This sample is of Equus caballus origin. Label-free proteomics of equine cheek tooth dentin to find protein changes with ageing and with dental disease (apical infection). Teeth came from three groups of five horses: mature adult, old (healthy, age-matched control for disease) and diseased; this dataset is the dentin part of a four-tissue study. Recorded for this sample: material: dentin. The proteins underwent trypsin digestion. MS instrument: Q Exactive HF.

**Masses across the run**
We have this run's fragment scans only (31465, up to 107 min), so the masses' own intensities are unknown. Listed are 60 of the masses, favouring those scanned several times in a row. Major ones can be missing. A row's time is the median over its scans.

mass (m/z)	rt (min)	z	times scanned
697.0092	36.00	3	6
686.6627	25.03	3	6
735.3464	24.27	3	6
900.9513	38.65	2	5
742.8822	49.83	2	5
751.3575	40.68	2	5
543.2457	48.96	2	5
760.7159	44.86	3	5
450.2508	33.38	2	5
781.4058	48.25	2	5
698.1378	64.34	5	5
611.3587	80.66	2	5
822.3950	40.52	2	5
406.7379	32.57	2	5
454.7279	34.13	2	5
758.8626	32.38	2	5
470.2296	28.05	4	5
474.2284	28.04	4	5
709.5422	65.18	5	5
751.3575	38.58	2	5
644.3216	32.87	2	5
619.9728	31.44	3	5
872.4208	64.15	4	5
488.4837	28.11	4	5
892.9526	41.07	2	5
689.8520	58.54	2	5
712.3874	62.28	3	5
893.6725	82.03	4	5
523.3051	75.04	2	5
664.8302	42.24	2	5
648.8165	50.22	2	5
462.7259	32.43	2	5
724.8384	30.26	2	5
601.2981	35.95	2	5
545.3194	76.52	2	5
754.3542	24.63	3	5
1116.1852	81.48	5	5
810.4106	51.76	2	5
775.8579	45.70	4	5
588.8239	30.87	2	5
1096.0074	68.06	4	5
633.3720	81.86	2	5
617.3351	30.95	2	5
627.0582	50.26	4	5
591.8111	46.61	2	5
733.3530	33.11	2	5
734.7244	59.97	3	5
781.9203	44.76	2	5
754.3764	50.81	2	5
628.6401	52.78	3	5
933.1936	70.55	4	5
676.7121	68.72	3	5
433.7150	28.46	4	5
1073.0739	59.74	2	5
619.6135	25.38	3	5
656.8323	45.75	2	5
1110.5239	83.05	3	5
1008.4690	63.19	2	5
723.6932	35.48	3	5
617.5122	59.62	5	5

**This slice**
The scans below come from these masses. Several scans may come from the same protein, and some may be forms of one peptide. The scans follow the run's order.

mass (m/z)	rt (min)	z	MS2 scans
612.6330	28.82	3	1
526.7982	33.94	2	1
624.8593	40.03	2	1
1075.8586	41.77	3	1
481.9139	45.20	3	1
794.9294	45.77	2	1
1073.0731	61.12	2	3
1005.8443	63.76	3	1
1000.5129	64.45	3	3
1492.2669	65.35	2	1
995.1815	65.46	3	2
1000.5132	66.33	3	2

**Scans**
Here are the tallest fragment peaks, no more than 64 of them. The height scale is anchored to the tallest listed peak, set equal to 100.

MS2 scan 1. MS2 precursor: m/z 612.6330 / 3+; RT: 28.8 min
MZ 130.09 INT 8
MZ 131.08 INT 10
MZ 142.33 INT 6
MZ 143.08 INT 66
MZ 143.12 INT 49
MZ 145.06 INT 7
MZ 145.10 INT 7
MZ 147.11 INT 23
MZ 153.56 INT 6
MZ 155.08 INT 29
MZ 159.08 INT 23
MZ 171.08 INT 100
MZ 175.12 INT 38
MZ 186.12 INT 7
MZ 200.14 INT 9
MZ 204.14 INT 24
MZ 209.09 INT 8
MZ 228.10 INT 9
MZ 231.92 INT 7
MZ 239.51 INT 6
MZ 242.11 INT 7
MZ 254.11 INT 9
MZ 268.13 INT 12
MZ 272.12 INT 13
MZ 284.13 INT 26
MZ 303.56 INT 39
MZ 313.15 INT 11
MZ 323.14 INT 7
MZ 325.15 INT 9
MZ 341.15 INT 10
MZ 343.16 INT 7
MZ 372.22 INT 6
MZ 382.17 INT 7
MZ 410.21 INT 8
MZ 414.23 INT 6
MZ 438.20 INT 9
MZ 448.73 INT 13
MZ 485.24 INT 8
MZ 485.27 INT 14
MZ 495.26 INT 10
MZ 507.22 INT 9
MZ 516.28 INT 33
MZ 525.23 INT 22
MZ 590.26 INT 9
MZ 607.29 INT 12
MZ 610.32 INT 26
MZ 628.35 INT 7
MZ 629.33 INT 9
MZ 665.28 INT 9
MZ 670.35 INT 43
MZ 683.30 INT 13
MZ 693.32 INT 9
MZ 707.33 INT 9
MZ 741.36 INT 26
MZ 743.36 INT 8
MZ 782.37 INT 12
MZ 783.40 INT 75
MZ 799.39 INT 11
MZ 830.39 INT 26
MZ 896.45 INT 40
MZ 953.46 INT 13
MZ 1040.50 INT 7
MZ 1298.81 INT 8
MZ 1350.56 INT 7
Labelled peaks: 147.11 [y1 +K]; 204.14 [y2 +G]; 516.28 [y6]; 670.35 [y8 +GP]; 783.40 [y9 +P[Oxidation]]; 896.45 [y10 +P[Oxidation]]; 448.73 [y10++]; 953.46 [y11 +G]; 1040.50 [y12 +S]; 159.08 [b2 +TG]; 272.12 [b3 +P[Oxidation]]; 683.30 [b8]; 130.09 [y1-NH3]; 186.12 [y2-H2O]; 830.39 [y19-H2O++]; 254.11 [b3-H2O]; 665.28 [b8-H2O]; 131.08 [a2]; 242.11 [int(GPS)]; 268.13 [int(P[Oxidation]GP)]; 284.13 [int(GP[Oxidation]P[Oxidation])]; 313.15 [int(P[Oxidation]GAA)]; 325.15 [int(GPP[Oxidation]G)]; 341.15 [int(GP[Oxidation]P[Oxidation]G)]; 410.21 [int(PP[Oxidation]GAA)]; 438.20 [int(P[Oxidation]GPP[Oxidation]G)]; 525.23 [int(P[Oxidation]P[Oxidation]GPSG)]
Rank 1: TGP[Oxidation]P[Oxidation]GPSGISGP[Oxidation]P[Oxidation]GPP[Oxidation]GAAGK
Estimated probability: 0.60
Lower-ranked matches: TGP[Oxidation]P[Oxidation]GPSGISGPP[Oxidation]GP[Oxidation]P[Oxidation]GAAGK - 0.05

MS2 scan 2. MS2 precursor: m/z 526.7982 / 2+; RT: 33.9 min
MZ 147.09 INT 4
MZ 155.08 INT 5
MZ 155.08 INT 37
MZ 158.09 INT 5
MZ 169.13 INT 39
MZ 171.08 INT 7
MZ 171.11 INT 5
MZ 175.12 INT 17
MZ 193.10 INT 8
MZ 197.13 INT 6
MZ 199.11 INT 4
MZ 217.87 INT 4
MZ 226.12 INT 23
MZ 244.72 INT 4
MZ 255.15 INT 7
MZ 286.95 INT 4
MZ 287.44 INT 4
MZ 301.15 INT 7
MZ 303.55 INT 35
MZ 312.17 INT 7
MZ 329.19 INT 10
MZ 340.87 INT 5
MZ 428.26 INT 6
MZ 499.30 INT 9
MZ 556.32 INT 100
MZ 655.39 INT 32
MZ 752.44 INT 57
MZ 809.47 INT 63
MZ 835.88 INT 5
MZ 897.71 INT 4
Labelled peaks: 175.12 [y1 +R]; 329.19 [y3 +GP]; 428.26 [y4 +V]; 499.30 [y5 +A]; 556.32 [y6 +G]; 655.39 [y7 +V]; 752.44 [y8 +P]; 809.47 [y9 +G]; 301.15 [b4]; 158.09 [y1-NH3]; 255.15 [y2-NH3]; 312.17 [y3-NH3]; 226.12 [b3-H2O]; 155.08 [int(GP)]; 169.13 [int(PV-CO)]; 171.11 [int(AV)]; 197.13 [int(PV)]
Rank 1: GSVGPVGAVGPR
Estimated probability: 0.99

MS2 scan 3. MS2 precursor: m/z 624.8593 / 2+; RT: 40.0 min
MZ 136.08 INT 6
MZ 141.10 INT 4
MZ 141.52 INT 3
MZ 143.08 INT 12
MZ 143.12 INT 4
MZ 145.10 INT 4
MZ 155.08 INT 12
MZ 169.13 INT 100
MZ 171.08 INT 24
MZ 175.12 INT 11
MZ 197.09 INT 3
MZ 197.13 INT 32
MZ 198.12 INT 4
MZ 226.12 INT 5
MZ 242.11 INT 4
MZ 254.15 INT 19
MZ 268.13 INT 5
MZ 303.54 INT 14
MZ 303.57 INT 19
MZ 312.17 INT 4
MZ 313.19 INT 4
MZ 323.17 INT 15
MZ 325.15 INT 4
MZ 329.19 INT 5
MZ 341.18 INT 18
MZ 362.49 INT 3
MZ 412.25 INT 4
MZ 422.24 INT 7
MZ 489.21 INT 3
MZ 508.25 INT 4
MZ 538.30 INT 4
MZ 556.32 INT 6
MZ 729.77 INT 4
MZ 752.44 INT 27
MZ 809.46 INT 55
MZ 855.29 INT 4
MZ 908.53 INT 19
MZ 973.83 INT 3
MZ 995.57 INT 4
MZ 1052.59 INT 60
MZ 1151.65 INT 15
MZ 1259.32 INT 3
Compared with scan 2, this peptide measures about 196.12 Da heavier. The peaks in common include that scan's y1, y3, y6, y8 and y9.
Labelled peaks: 175.12 [y1 +R]; 329.19 [y3 +GP]; 556.32 [y6 +GAV]; 752.44 [y8 +PV]; 809.46 [y9 +G]; 908.53 [y10 +V]; 995.57 [y11 +S]; 1052.59 [y12 +G]; 1151.65 [y13 +V]; 197.13 [b2 +PV]; 254.15 [b3 +G]; 341.18 [b4 +S]; 312.17 [y3-NH3]; 323.17 [b4-H2O]; 422.24 [b5-H2O]; 169.13 [a2]; 313.19 [a4]; 155.08 [int(GP)]
Rank 1: PVGSVGPVGAVGPR
Estimated probability: 0.99

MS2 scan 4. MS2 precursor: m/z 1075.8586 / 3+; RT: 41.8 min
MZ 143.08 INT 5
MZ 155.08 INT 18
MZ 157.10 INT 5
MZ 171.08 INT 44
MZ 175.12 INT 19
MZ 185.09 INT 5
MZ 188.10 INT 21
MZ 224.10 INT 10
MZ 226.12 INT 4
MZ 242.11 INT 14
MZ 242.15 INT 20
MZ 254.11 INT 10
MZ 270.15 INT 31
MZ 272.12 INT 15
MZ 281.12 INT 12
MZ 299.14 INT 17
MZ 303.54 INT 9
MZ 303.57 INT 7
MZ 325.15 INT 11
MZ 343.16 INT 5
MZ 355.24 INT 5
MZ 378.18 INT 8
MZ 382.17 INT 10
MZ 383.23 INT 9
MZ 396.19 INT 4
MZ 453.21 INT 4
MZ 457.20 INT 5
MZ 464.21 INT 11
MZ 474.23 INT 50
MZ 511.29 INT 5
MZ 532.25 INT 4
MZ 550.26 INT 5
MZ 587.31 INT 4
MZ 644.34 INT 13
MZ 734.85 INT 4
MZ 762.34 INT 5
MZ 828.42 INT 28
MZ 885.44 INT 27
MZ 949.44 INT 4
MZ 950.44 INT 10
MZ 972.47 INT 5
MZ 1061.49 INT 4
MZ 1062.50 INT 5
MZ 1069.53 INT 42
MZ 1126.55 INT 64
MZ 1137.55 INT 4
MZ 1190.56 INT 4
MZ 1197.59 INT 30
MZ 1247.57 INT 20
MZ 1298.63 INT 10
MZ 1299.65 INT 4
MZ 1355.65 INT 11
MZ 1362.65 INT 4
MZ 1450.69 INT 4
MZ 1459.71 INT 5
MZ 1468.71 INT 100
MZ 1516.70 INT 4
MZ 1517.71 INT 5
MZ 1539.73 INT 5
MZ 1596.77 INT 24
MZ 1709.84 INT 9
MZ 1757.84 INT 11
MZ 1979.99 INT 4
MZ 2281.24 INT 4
Labelled peaks: 175.12 [y1 +R]; 474.23 [y4 +P[Oxidation]GE]; 587.31 [y5 +L]; 644.34 [y6 +G]; 828.42 [y8 +PS]; 885.44 [y9 +G]; 972.47 [y10 +S]; 1069.53 [y11 +P]; 1126.55 [y12 +G]; 1197.59 [y13 +A]; 1298.63 [y14 +T]; 1355.65 [y15 +G]; 1468.71 [y16 +P[Oxidation]]; 734.85 [y16++]; 1539.73 [y17 +A]; 1596.77 [y18 +G]; 1709.84 [y19 +L]; 155.08 [b2 +GP]; 242.11 [b3 +S]; 299.14 [b4 +G]; 396.19 [b5 +P]; 550.26 [b7 +PG]; 762.34 [b9 +PD]; 1061.49 [b12 +GNK]; 1247.57 [b14 +GE]; 1516.70 [b17 +P[Oxidation]GV]; 1757.84 [b20 +LGA]; 457.20 [y4-NH3]; 1450.69 [y16-H2O]; 224.10 [b3-H2O]; 281.12 [b4-H2O]; 378.18 [b5-H2O]; 532.25 [b7-H2O]; 1190.56 [b28-H2O++]; 1517.71 [b35-NH3++]; 143.08 [int(P[Oxidation]G-CO)]; 157.10 [int(GV)]; 171.08 [int(P[Oxidation]G)]; 185.09 [int(PS)]; 226.12 [int(AGP)]; 242.15 [int(LGA)]; 254.11 [int(P[Oxidation]GT-H2O)]; 270.15 [int(P[Oxidation]GV)]; 272.12 [int(P[Oxidation]GT)]; 343.16 [int(AP[Oxidation]GT)]; 383.23 [int(P[Oxidation]GVL)]; 464.21 [int(PPGPD)]; 511.29 [int(P[Oxidation]GVLGA)]; 1062.50 [b12 isotope]
Rank 1: GPSGPPGPDGNKGEP[Oxidation]GVLGAP[Oxidation]GTAGPSGPSGLP[Oxidation]GER
Estimated probability: 0.70

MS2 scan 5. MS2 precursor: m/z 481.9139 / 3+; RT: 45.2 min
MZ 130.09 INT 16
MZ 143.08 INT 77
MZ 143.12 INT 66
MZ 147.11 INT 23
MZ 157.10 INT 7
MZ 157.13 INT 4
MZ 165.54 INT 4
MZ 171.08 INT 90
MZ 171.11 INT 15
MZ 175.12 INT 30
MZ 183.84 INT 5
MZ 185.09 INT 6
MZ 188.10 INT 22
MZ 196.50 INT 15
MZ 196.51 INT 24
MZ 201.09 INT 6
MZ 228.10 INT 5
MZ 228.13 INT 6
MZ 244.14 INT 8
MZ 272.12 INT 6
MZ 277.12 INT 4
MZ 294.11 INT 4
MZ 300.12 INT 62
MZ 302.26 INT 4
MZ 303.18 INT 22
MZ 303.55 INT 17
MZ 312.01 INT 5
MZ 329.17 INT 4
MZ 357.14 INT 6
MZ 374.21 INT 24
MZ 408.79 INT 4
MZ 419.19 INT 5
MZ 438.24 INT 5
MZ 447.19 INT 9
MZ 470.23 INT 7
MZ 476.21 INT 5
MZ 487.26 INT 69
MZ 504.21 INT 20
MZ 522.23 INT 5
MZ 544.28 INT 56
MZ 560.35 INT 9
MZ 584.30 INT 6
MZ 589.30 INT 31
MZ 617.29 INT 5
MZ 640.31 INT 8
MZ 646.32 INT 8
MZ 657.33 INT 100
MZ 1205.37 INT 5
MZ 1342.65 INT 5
Labelled peaks: 175.12 [y1 +R]; 303.18 [y3 +GA]; 374.21 [y4 +A]; 487.26 [y5 +P[Oxidation]]; 244.14 [y5++]; 544.28 [y6 +G]; 657.33 [y7 +P[Oxidation]]; 329.17 [y7++]; 171.11 [b2 +GL]; 617.29 [b6]; 640.31 [y7-NH3]; 143.12 [a2]; 589.30 [a6]; 143.08 [int(P[Oxidation]G-CO)]; 157.10 [int(P[Oxidation]A-CO)]; 171.08 [int(P[Oxidation]G)]; 185.09 [int(P[Oxidation]A)]; 277.12 [int(EF)]; 300.12 [int(P[Oxidation]GE)]; 447.19 [int(P[Oxidation]GEF)]; 504.21 [int(P[Oxidation]GEFG)]
Rank 1: GLP[Oxidation]GEFGLP[Oxidation]GP[Oxidation]AGAR
Estimated probability: 0.70

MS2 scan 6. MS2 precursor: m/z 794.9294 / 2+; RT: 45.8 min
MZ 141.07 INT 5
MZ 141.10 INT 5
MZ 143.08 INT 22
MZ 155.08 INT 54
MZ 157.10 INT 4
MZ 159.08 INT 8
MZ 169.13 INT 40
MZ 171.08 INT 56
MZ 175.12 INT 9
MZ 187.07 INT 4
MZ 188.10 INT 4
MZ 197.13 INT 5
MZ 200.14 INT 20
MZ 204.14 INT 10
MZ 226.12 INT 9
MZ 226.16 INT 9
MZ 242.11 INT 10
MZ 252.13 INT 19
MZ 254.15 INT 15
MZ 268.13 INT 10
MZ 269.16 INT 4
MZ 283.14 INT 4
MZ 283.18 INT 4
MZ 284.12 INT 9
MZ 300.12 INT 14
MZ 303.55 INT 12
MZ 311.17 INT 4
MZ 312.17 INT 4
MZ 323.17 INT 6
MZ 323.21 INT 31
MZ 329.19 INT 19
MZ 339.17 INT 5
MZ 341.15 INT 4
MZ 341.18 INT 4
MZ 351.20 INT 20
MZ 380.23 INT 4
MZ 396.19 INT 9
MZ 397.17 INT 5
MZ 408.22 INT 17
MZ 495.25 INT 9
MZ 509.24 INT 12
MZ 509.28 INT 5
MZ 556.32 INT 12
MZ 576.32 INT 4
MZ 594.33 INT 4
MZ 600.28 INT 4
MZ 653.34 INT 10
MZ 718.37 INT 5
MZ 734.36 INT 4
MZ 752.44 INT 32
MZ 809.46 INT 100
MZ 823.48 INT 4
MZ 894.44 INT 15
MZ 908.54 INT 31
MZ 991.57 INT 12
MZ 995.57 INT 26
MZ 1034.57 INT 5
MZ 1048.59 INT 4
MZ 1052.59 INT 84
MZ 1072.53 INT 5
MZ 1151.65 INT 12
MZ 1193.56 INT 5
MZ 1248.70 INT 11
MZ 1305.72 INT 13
Compared with scan 3, this peptide measures about 340.14 Da heavier. The peaks in common include that scan's y3, y6, y8, y9, y10, y11, y12 and y13.
Labelled peaks: 175.12 [y1 +R]; 329.19 [y3 +GP]; 556.32 [y6 +GAV]; 752.44 [y8 +PV]; 809.46 [y9 +G]; 908.54 [y10 +V]; 995.57 [y11 +S]; 1052.59 [y12 +G]; 1151.65 [y13 +V]; 1248.70 [y14 +P]; 1305.72 [y15 +G]; 187.07 [b2 +GE]; 284.12 [b3 +P]; 341.15 [b4 +G]; 312.17 [y3-NH3]; 1034.57 [y12-H2O]; 159.08 [a2]; 155.08 [int(PG)]; 157.10 [int(VG)]; 169.13 [int(PV-CO)]; 197.13 [int(PV)]; 252.13 [int(PGP)]; 254.15 [int(GPV)]; 311.17 [int(GPVG)]; 341.18 [int(PVGS)]; 351.20 [int(PGPV)]; 408.22 [int(PGPVG)]; 495.25 [int(PGPVGS)]
Rank 1: GEPGPVGSVGPVGAVGPR
Estimated probability: 0.99

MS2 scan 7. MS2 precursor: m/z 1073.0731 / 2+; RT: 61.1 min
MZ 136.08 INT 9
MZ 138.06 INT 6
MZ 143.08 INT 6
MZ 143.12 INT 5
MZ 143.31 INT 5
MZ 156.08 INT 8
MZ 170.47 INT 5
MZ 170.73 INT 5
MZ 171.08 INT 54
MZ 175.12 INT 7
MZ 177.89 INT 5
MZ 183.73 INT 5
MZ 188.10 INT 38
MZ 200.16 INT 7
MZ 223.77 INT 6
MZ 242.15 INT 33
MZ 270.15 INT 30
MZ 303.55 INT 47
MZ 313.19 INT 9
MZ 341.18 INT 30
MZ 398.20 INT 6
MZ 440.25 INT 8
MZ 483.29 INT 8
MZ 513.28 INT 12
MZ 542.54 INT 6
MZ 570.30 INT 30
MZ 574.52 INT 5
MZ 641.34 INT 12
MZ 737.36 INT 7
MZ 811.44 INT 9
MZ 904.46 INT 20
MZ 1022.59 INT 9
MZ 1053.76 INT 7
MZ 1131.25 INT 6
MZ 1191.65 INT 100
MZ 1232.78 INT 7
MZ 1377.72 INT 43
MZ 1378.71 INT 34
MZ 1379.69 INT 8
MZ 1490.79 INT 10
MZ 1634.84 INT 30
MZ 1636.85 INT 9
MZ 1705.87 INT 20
Labelled peaks: 175.12 [y1 +R]; 513.28 [y5]; 570.30 [y6 +G]; 641.34 [y7 +A]; 811.44 [y9 +GI]; 1191.65 [y13]; 1377.72 [y15 +GE]; 1490.79 [y16 +L]; 1634.84 [y18 +GS]; 1705.87 [y19 +A]; 341.18 [b4]; 440.25 [b5 +V]; 143.12 [a2]; 313.19 [a4]; 143.08 [int(P[Oxidation]G-CO)]; 171.08 [int(P[Oxidation]G)]; 242.15 [int(GIA)]; 270.15 [int(P[Oxidation]GV)]; 398.20 [int(P[Oxidation]GVAG)]
Rank 1: GLP[Oxidation]GVAGSLGEP[Oxidation]GPLGIAGPP[Oxidation]GAR
Estimated probability: 0.35

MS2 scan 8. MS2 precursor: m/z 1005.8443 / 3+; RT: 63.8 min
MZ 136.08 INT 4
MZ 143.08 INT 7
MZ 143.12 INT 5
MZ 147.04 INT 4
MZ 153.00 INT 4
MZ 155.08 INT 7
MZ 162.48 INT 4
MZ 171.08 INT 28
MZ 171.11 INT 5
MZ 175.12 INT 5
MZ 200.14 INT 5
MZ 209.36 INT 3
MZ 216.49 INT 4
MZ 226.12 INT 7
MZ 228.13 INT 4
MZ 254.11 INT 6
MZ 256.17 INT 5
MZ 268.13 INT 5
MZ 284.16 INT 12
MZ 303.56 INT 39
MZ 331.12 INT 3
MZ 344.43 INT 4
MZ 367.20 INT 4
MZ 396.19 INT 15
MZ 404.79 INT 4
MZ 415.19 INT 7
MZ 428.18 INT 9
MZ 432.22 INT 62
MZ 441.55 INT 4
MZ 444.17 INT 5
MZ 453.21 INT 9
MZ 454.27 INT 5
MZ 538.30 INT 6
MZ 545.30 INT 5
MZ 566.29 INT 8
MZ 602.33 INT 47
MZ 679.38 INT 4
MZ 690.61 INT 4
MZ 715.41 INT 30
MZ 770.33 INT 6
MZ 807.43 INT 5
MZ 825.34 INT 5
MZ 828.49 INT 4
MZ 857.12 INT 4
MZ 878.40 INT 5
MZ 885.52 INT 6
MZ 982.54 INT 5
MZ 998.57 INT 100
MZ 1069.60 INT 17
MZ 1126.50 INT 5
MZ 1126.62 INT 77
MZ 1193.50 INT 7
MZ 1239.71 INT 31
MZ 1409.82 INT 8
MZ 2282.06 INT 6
Labelled peaks: 175.12 [y1 +R]; 432.22 [y4 +P[Oxidation]GS]; 545.30 [y5 +L]; 602.33 [y6 +G]; 715.41 [y7 +L]; 828.49 [y8 +I]; 885.52 [y9 +G]; 998.57 [y10 +P[Oxidation]]; 1069.60 [y11 +A]; 1126.62 [y12 +G]; 1239.71 [y13 +L]; 1409.82 [y15 +GL]; 171.08 [b2 +GP[Oxidation]]; 444.17 [b5 +SGE]; 415.19 [y4-NH3]; 825.34 [b10-H2O]; 143.08 [a2]; 143.12 [int(GL-CO)]; 155.08 [int(GP)]; 171.11 [int(GL)]; 226.12 [int(PQ)]; 268.13 [int(GPP[Oxidation])]; 284.16 [int(P[Oxidation]GI)]; 396.19 [int(P[Oxidation]GPQ)]; 453.21 [int(P[Oxidation]GPQG)]; 454.27 [int(P[Oxidation]GILG)]; 566.29 [int(P[Oxidation]GPQGL)]
Rank 1: GP[Oxidation]SGEP[Oxidation]GTAGPP[Oxidation]GTP[Oxidation]GPQGLLGAP[Oxidation]GILGLP[Oxidation]GSR
Estimated probability: 0.15
Lower-ranked matches: GPSGEP[Oxidation]GTAGP[Oxidation]P[Oxidation]GTP[Oxidation]GPQGLLGAP[Oxidation]GILGLP[Oxidation]GSR - 0.15

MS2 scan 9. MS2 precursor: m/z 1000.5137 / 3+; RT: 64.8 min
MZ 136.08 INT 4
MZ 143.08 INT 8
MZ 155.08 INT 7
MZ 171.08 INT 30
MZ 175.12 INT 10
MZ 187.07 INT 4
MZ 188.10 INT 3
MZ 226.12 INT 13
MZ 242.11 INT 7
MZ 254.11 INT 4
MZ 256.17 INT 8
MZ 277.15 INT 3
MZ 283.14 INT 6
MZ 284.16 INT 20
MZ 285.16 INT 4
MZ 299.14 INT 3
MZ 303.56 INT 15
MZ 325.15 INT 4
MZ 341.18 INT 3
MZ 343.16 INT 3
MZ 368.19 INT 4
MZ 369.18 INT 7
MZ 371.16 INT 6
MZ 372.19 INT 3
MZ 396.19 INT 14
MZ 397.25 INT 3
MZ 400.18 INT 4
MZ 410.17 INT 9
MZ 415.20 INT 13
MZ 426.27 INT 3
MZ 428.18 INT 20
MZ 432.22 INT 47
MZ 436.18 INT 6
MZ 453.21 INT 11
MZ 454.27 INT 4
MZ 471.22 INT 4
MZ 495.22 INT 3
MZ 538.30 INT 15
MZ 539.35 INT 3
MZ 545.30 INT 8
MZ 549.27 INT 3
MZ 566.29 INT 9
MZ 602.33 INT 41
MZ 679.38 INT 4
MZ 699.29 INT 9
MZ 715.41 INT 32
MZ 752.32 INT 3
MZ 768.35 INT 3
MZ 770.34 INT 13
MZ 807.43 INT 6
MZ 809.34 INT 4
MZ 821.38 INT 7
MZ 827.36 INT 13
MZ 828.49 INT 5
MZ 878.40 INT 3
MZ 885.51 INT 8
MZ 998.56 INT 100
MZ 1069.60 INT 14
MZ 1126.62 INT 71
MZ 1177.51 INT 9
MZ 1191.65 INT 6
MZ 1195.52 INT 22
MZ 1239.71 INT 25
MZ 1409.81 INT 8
Labelled peaks: 175.12 [y1 +R]; 432.22 [y4 +P[Oxidation]GS]; 545.30 [y5 +L]; 602.33 [y6 +G]; 715.41 [y7 +L]; 828.49 [y8 +I]; 885.51 [y9 +G]; 998.56 [y10 +P[Oxidation]]; 1069.60 [y11 +A]; 1126.62 [y12 +G]; 1239.71 [y13 +L]; 1409.81 [y15 +GL]; 155.08 [b2 +GP]; 242.11 [b3 +S]; 299.14 [b4 +G]; 428.18 [b5 +E]; 699.29 [b8 +P[Oxidation]GT]; 770.34 [b9 +A]; 827.36 [b10 +G]; 1195.52 [b14]; 415.20 [y4-NH3]; 410.17 [b5-H2O]; 752.32 [b9-H2O]; 809.34 [b10-H2O]; 1177.51 [b14-H2O]; 400.18 [a5]; 143.08 [int(P[Oxidation]G-CO)]; 171.08 [int(P[Oxidation]G)]; 187.07 [int(GE)]; 226.12 [int(PQ)]; 283.14 [int(GPQ)]; 284.16 [int(P[Oxidation]GI)]; 325.15 [int(GPP[Oxidation]G)]; 341.18 [int(GLP[Oxidation]G)]; 343.16 [int(P[Oxidation]GTA)]; 369.18 [int(PP[Oxidation]GT)]; 371.16 [int(PSGE)]; 396.19 [int(P[Oxidation]GPQ)]; 397.25 [int(P[Oxidation]GIL)]; 453.21 [int(P[Oxidation]GPQG)]; 454.27 [int(P[Oxidation]GILG)]; 566.29 [int(P[Oxidation]GPQGL)]
Rank 1: GPSGEP[Oxidation]GTAGPP[Oxidation]GTP[Oxidation]GPQGLLGAP[Oxidation]GILGLP[Oxidation]GSR
Estimated probability: 0.65

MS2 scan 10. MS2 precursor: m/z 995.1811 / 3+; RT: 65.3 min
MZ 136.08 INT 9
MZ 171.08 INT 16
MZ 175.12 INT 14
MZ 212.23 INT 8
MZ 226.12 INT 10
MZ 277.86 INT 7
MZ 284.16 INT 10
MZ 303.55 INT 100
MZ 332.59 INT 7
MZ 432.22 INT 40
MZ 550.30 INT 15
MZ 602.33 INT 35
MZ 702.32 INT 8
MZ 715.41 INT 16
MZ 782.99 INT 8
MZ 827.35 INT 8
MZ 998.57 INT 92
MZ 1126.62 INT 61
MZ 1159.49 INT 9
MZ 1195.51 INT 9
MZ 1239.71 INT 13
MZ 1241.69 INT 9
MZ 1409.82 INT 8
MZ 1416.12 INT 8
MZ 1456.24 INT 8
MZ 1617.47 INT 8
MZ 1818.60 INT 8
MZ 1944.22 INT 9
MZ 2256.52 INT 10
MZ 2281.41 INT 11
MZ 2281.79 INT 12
Labelled peaks: 175.12 [y1 +R]; 432.22 [y4 +P[Oxidation]GS]; 602.33 [y6 +GL]; 715.41 [y7 +L]; 998.57 [y10 +P[Oxidation]GI]; 1126.62 [y12 +GA]; 1239.71 [y13 +L]; 1409.82 [y15 +GL]; 827.35 [b10]; 171.08 [int(P[Oxidation]G)]; 226.12 [int(PQ)]; 284.16 [int(P[Oxidation]GI)]; 550.30 [int(PGPQGL)]
Rank 1: GPSGEP[Oxidation]GTAGPP[Oxidation]GTPGPQGLLGAP[Oxidation]GILGLP[Oxidation]GSR
Estimated probability: 0.15
Lower-ranked matches: GP[Oxidation]SGEPGTAGPP[Oxidation]GTPGPQGLLGAP[Oxidation]GILGLP[Oxidation]GSR - 0.10; GPSGEP[Oxidation]GTAGPPGTP[Oxidation]GPQGLLGAP[Oxidation]GILGLP[Oxidation]GSR - 0.05

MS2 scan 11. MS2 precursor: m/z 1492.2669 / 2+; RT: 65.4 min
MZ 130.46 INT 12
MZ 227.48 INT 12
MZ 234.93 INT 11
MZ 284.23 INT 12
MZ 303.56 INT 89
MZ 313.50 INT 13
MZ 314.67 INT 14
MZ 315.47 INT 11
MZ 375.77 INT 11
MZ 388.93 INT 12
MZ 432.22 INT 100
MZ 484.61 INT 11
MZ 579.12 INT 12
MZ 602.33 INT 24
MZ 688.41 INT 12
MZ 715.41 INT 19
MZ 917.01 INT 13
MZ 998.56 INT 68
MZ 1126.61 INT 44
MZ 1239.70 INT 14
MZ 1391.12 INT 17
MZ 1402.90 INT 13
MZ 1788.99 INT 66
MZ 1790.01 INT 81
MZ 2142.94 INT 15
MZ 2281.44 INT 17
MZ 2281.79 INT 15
Labelled peaks: 432.22 [y4]; 602.33 [y6 +GL]; 715.41 [y7 +L]; 998.56 [y10 +P[Oxidation]GI]; 1126.61 [y12 +GA]; 1239.70 [y13 +L]; 1788.99 [y19]; 1790.01 [y19 isotope]
Rank 1: GPSGEP[Oxidation]GTAGPP[Oxidation]GTPGPQGLLGAP[Oxidation]GILGLP[Oxidation]GSR
Estimated probability: 0.30

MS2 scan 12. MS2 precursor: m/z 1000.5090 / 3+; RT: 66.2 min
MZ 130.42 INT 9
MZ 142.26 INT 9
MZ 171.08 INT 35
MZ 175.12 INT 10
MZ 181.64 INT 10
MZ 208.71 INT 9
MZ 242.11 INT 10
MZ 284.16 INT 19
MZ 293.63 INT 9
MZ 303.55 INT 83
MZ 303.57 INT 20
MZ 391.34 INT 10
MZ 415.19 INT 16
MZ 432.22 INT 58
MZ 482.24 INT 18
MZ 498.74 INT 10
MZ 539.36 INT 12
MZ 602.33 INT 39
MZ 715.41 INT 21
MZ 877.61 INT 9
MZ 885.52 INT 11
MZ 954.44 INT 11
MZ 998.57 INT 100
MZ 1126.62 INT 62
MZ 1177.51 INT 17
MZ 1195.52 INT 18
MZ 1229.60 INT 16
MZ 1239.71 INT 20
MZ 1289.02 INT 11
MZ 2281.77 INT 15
Labelled peaks: 175.12 [y1 +R]; 432.22 [y4 +P[Oxidation]GS]; 602.33 [y6 +GL]; 715.41 [y7 +L]; 885.52 [y9 +GI]; 998.57 [y10 +P[Oxidation]]; 1126.62 [y12 +GA]; 1239.71 [y13 +L]; 242.11 [b3 +GPS]; 1195.52 [b14]; 415.19 [y4-NH3]; 1177.51 [b14-H2O]; 171.08 [int(P[Oxidation]G)]; 284.16 [int(P[Oxidation]GI)]
Rank 1: GPSGEP[Oxidation]GTAGPP[Oxidation]GTP[Oxidation]GPQGLLGAP[Oxidation]GILGLP[Oxidation]GSR
Estimated probability: 0.30

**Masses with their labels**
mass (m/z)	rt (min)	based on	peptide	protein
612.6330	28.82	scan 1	TGP[Oxidation]P[Oxidation]GPSGISGP[Oxidation]P[Oxidation]GPP[Oxidation]GAAGK (uncertain)	COL1A2, if the peptide is right
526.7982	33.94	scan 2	GSVGPVGAVGPR	COL1A2
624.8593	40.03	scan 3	PVGSVGPVGAVGPR	COL1A2
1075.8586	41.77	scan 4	GPSGPPGPDGNKGEP[Oxidation]GVLGAP[Oxidation]GTAGPSGPSGLP[Oxidation]GER (uncertain)	COL1A2, if the peptide is right
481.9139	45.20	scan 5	GLP[Oxidation]GEFGLP[Oxidation]GP[Oxidation]AGAR (uncertain)	COL1A2, if the peptide is right
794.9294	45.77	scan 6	GEPGPVGSVGPVGAVGPR	COL1A2
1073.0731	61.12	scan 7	GLP[Oxidation]GVAGSLGEP[Oxidation]GPLGIAGPP[Oxidation]GAR (only a guess)	COL1A2, if the peptide is right
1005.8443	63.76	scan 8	GP[Oxidation]SGEP[Oxidation]GTAGPP[Oxidation]GTP[Oxidation]GPQGLLGAP[Oxidation]GILGLP[Oxidation]GSR (only a guess)	COL1A2, if the peptide is right
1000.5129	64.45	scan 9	GPSGEP[Oxidation]GTAGPP[Oxidation]GTP[Oxidation]GPQGLLGAP[Oxidation]GILGLP[Oxidation]GSR (uncertain)	COL1A2, if the peptide is right
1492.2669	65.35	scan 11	GPSGEP[Oxidation]GTAGPP[Oxidation]GTPGPQGLLGAP[Oxidation]GILGLP[Oxidation]GSR (only a guess)	COL1A2, if the peptide is right
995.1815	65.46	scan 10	GPSGEP[Oxidation]GTAGPP[Oxidation]GTPGPQGLLGAP[Oxidation]GILGLP[Oxidation]GSR (only a guess)	COL1A2, if the peptide is right
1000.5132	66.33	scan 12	GPSGEP[Oxidation]GTAGPP[Oxidation]GTP[Oxidation]GPQGLLGAP[Oxidation]GILGLP[Oxidation]GSR (only a guess)	COL1A2, if the peptide is right

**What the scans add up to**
- Scans 2, 3 and 6: 3 peptides of Collagen type I alpha 2 chain (COL1A2, F6RTI8). These scans cover residues 977-994 of its 1364 residues. Scans 1, 4, 5, 7, 8, 9, 10, 11 and 12 may belong here too.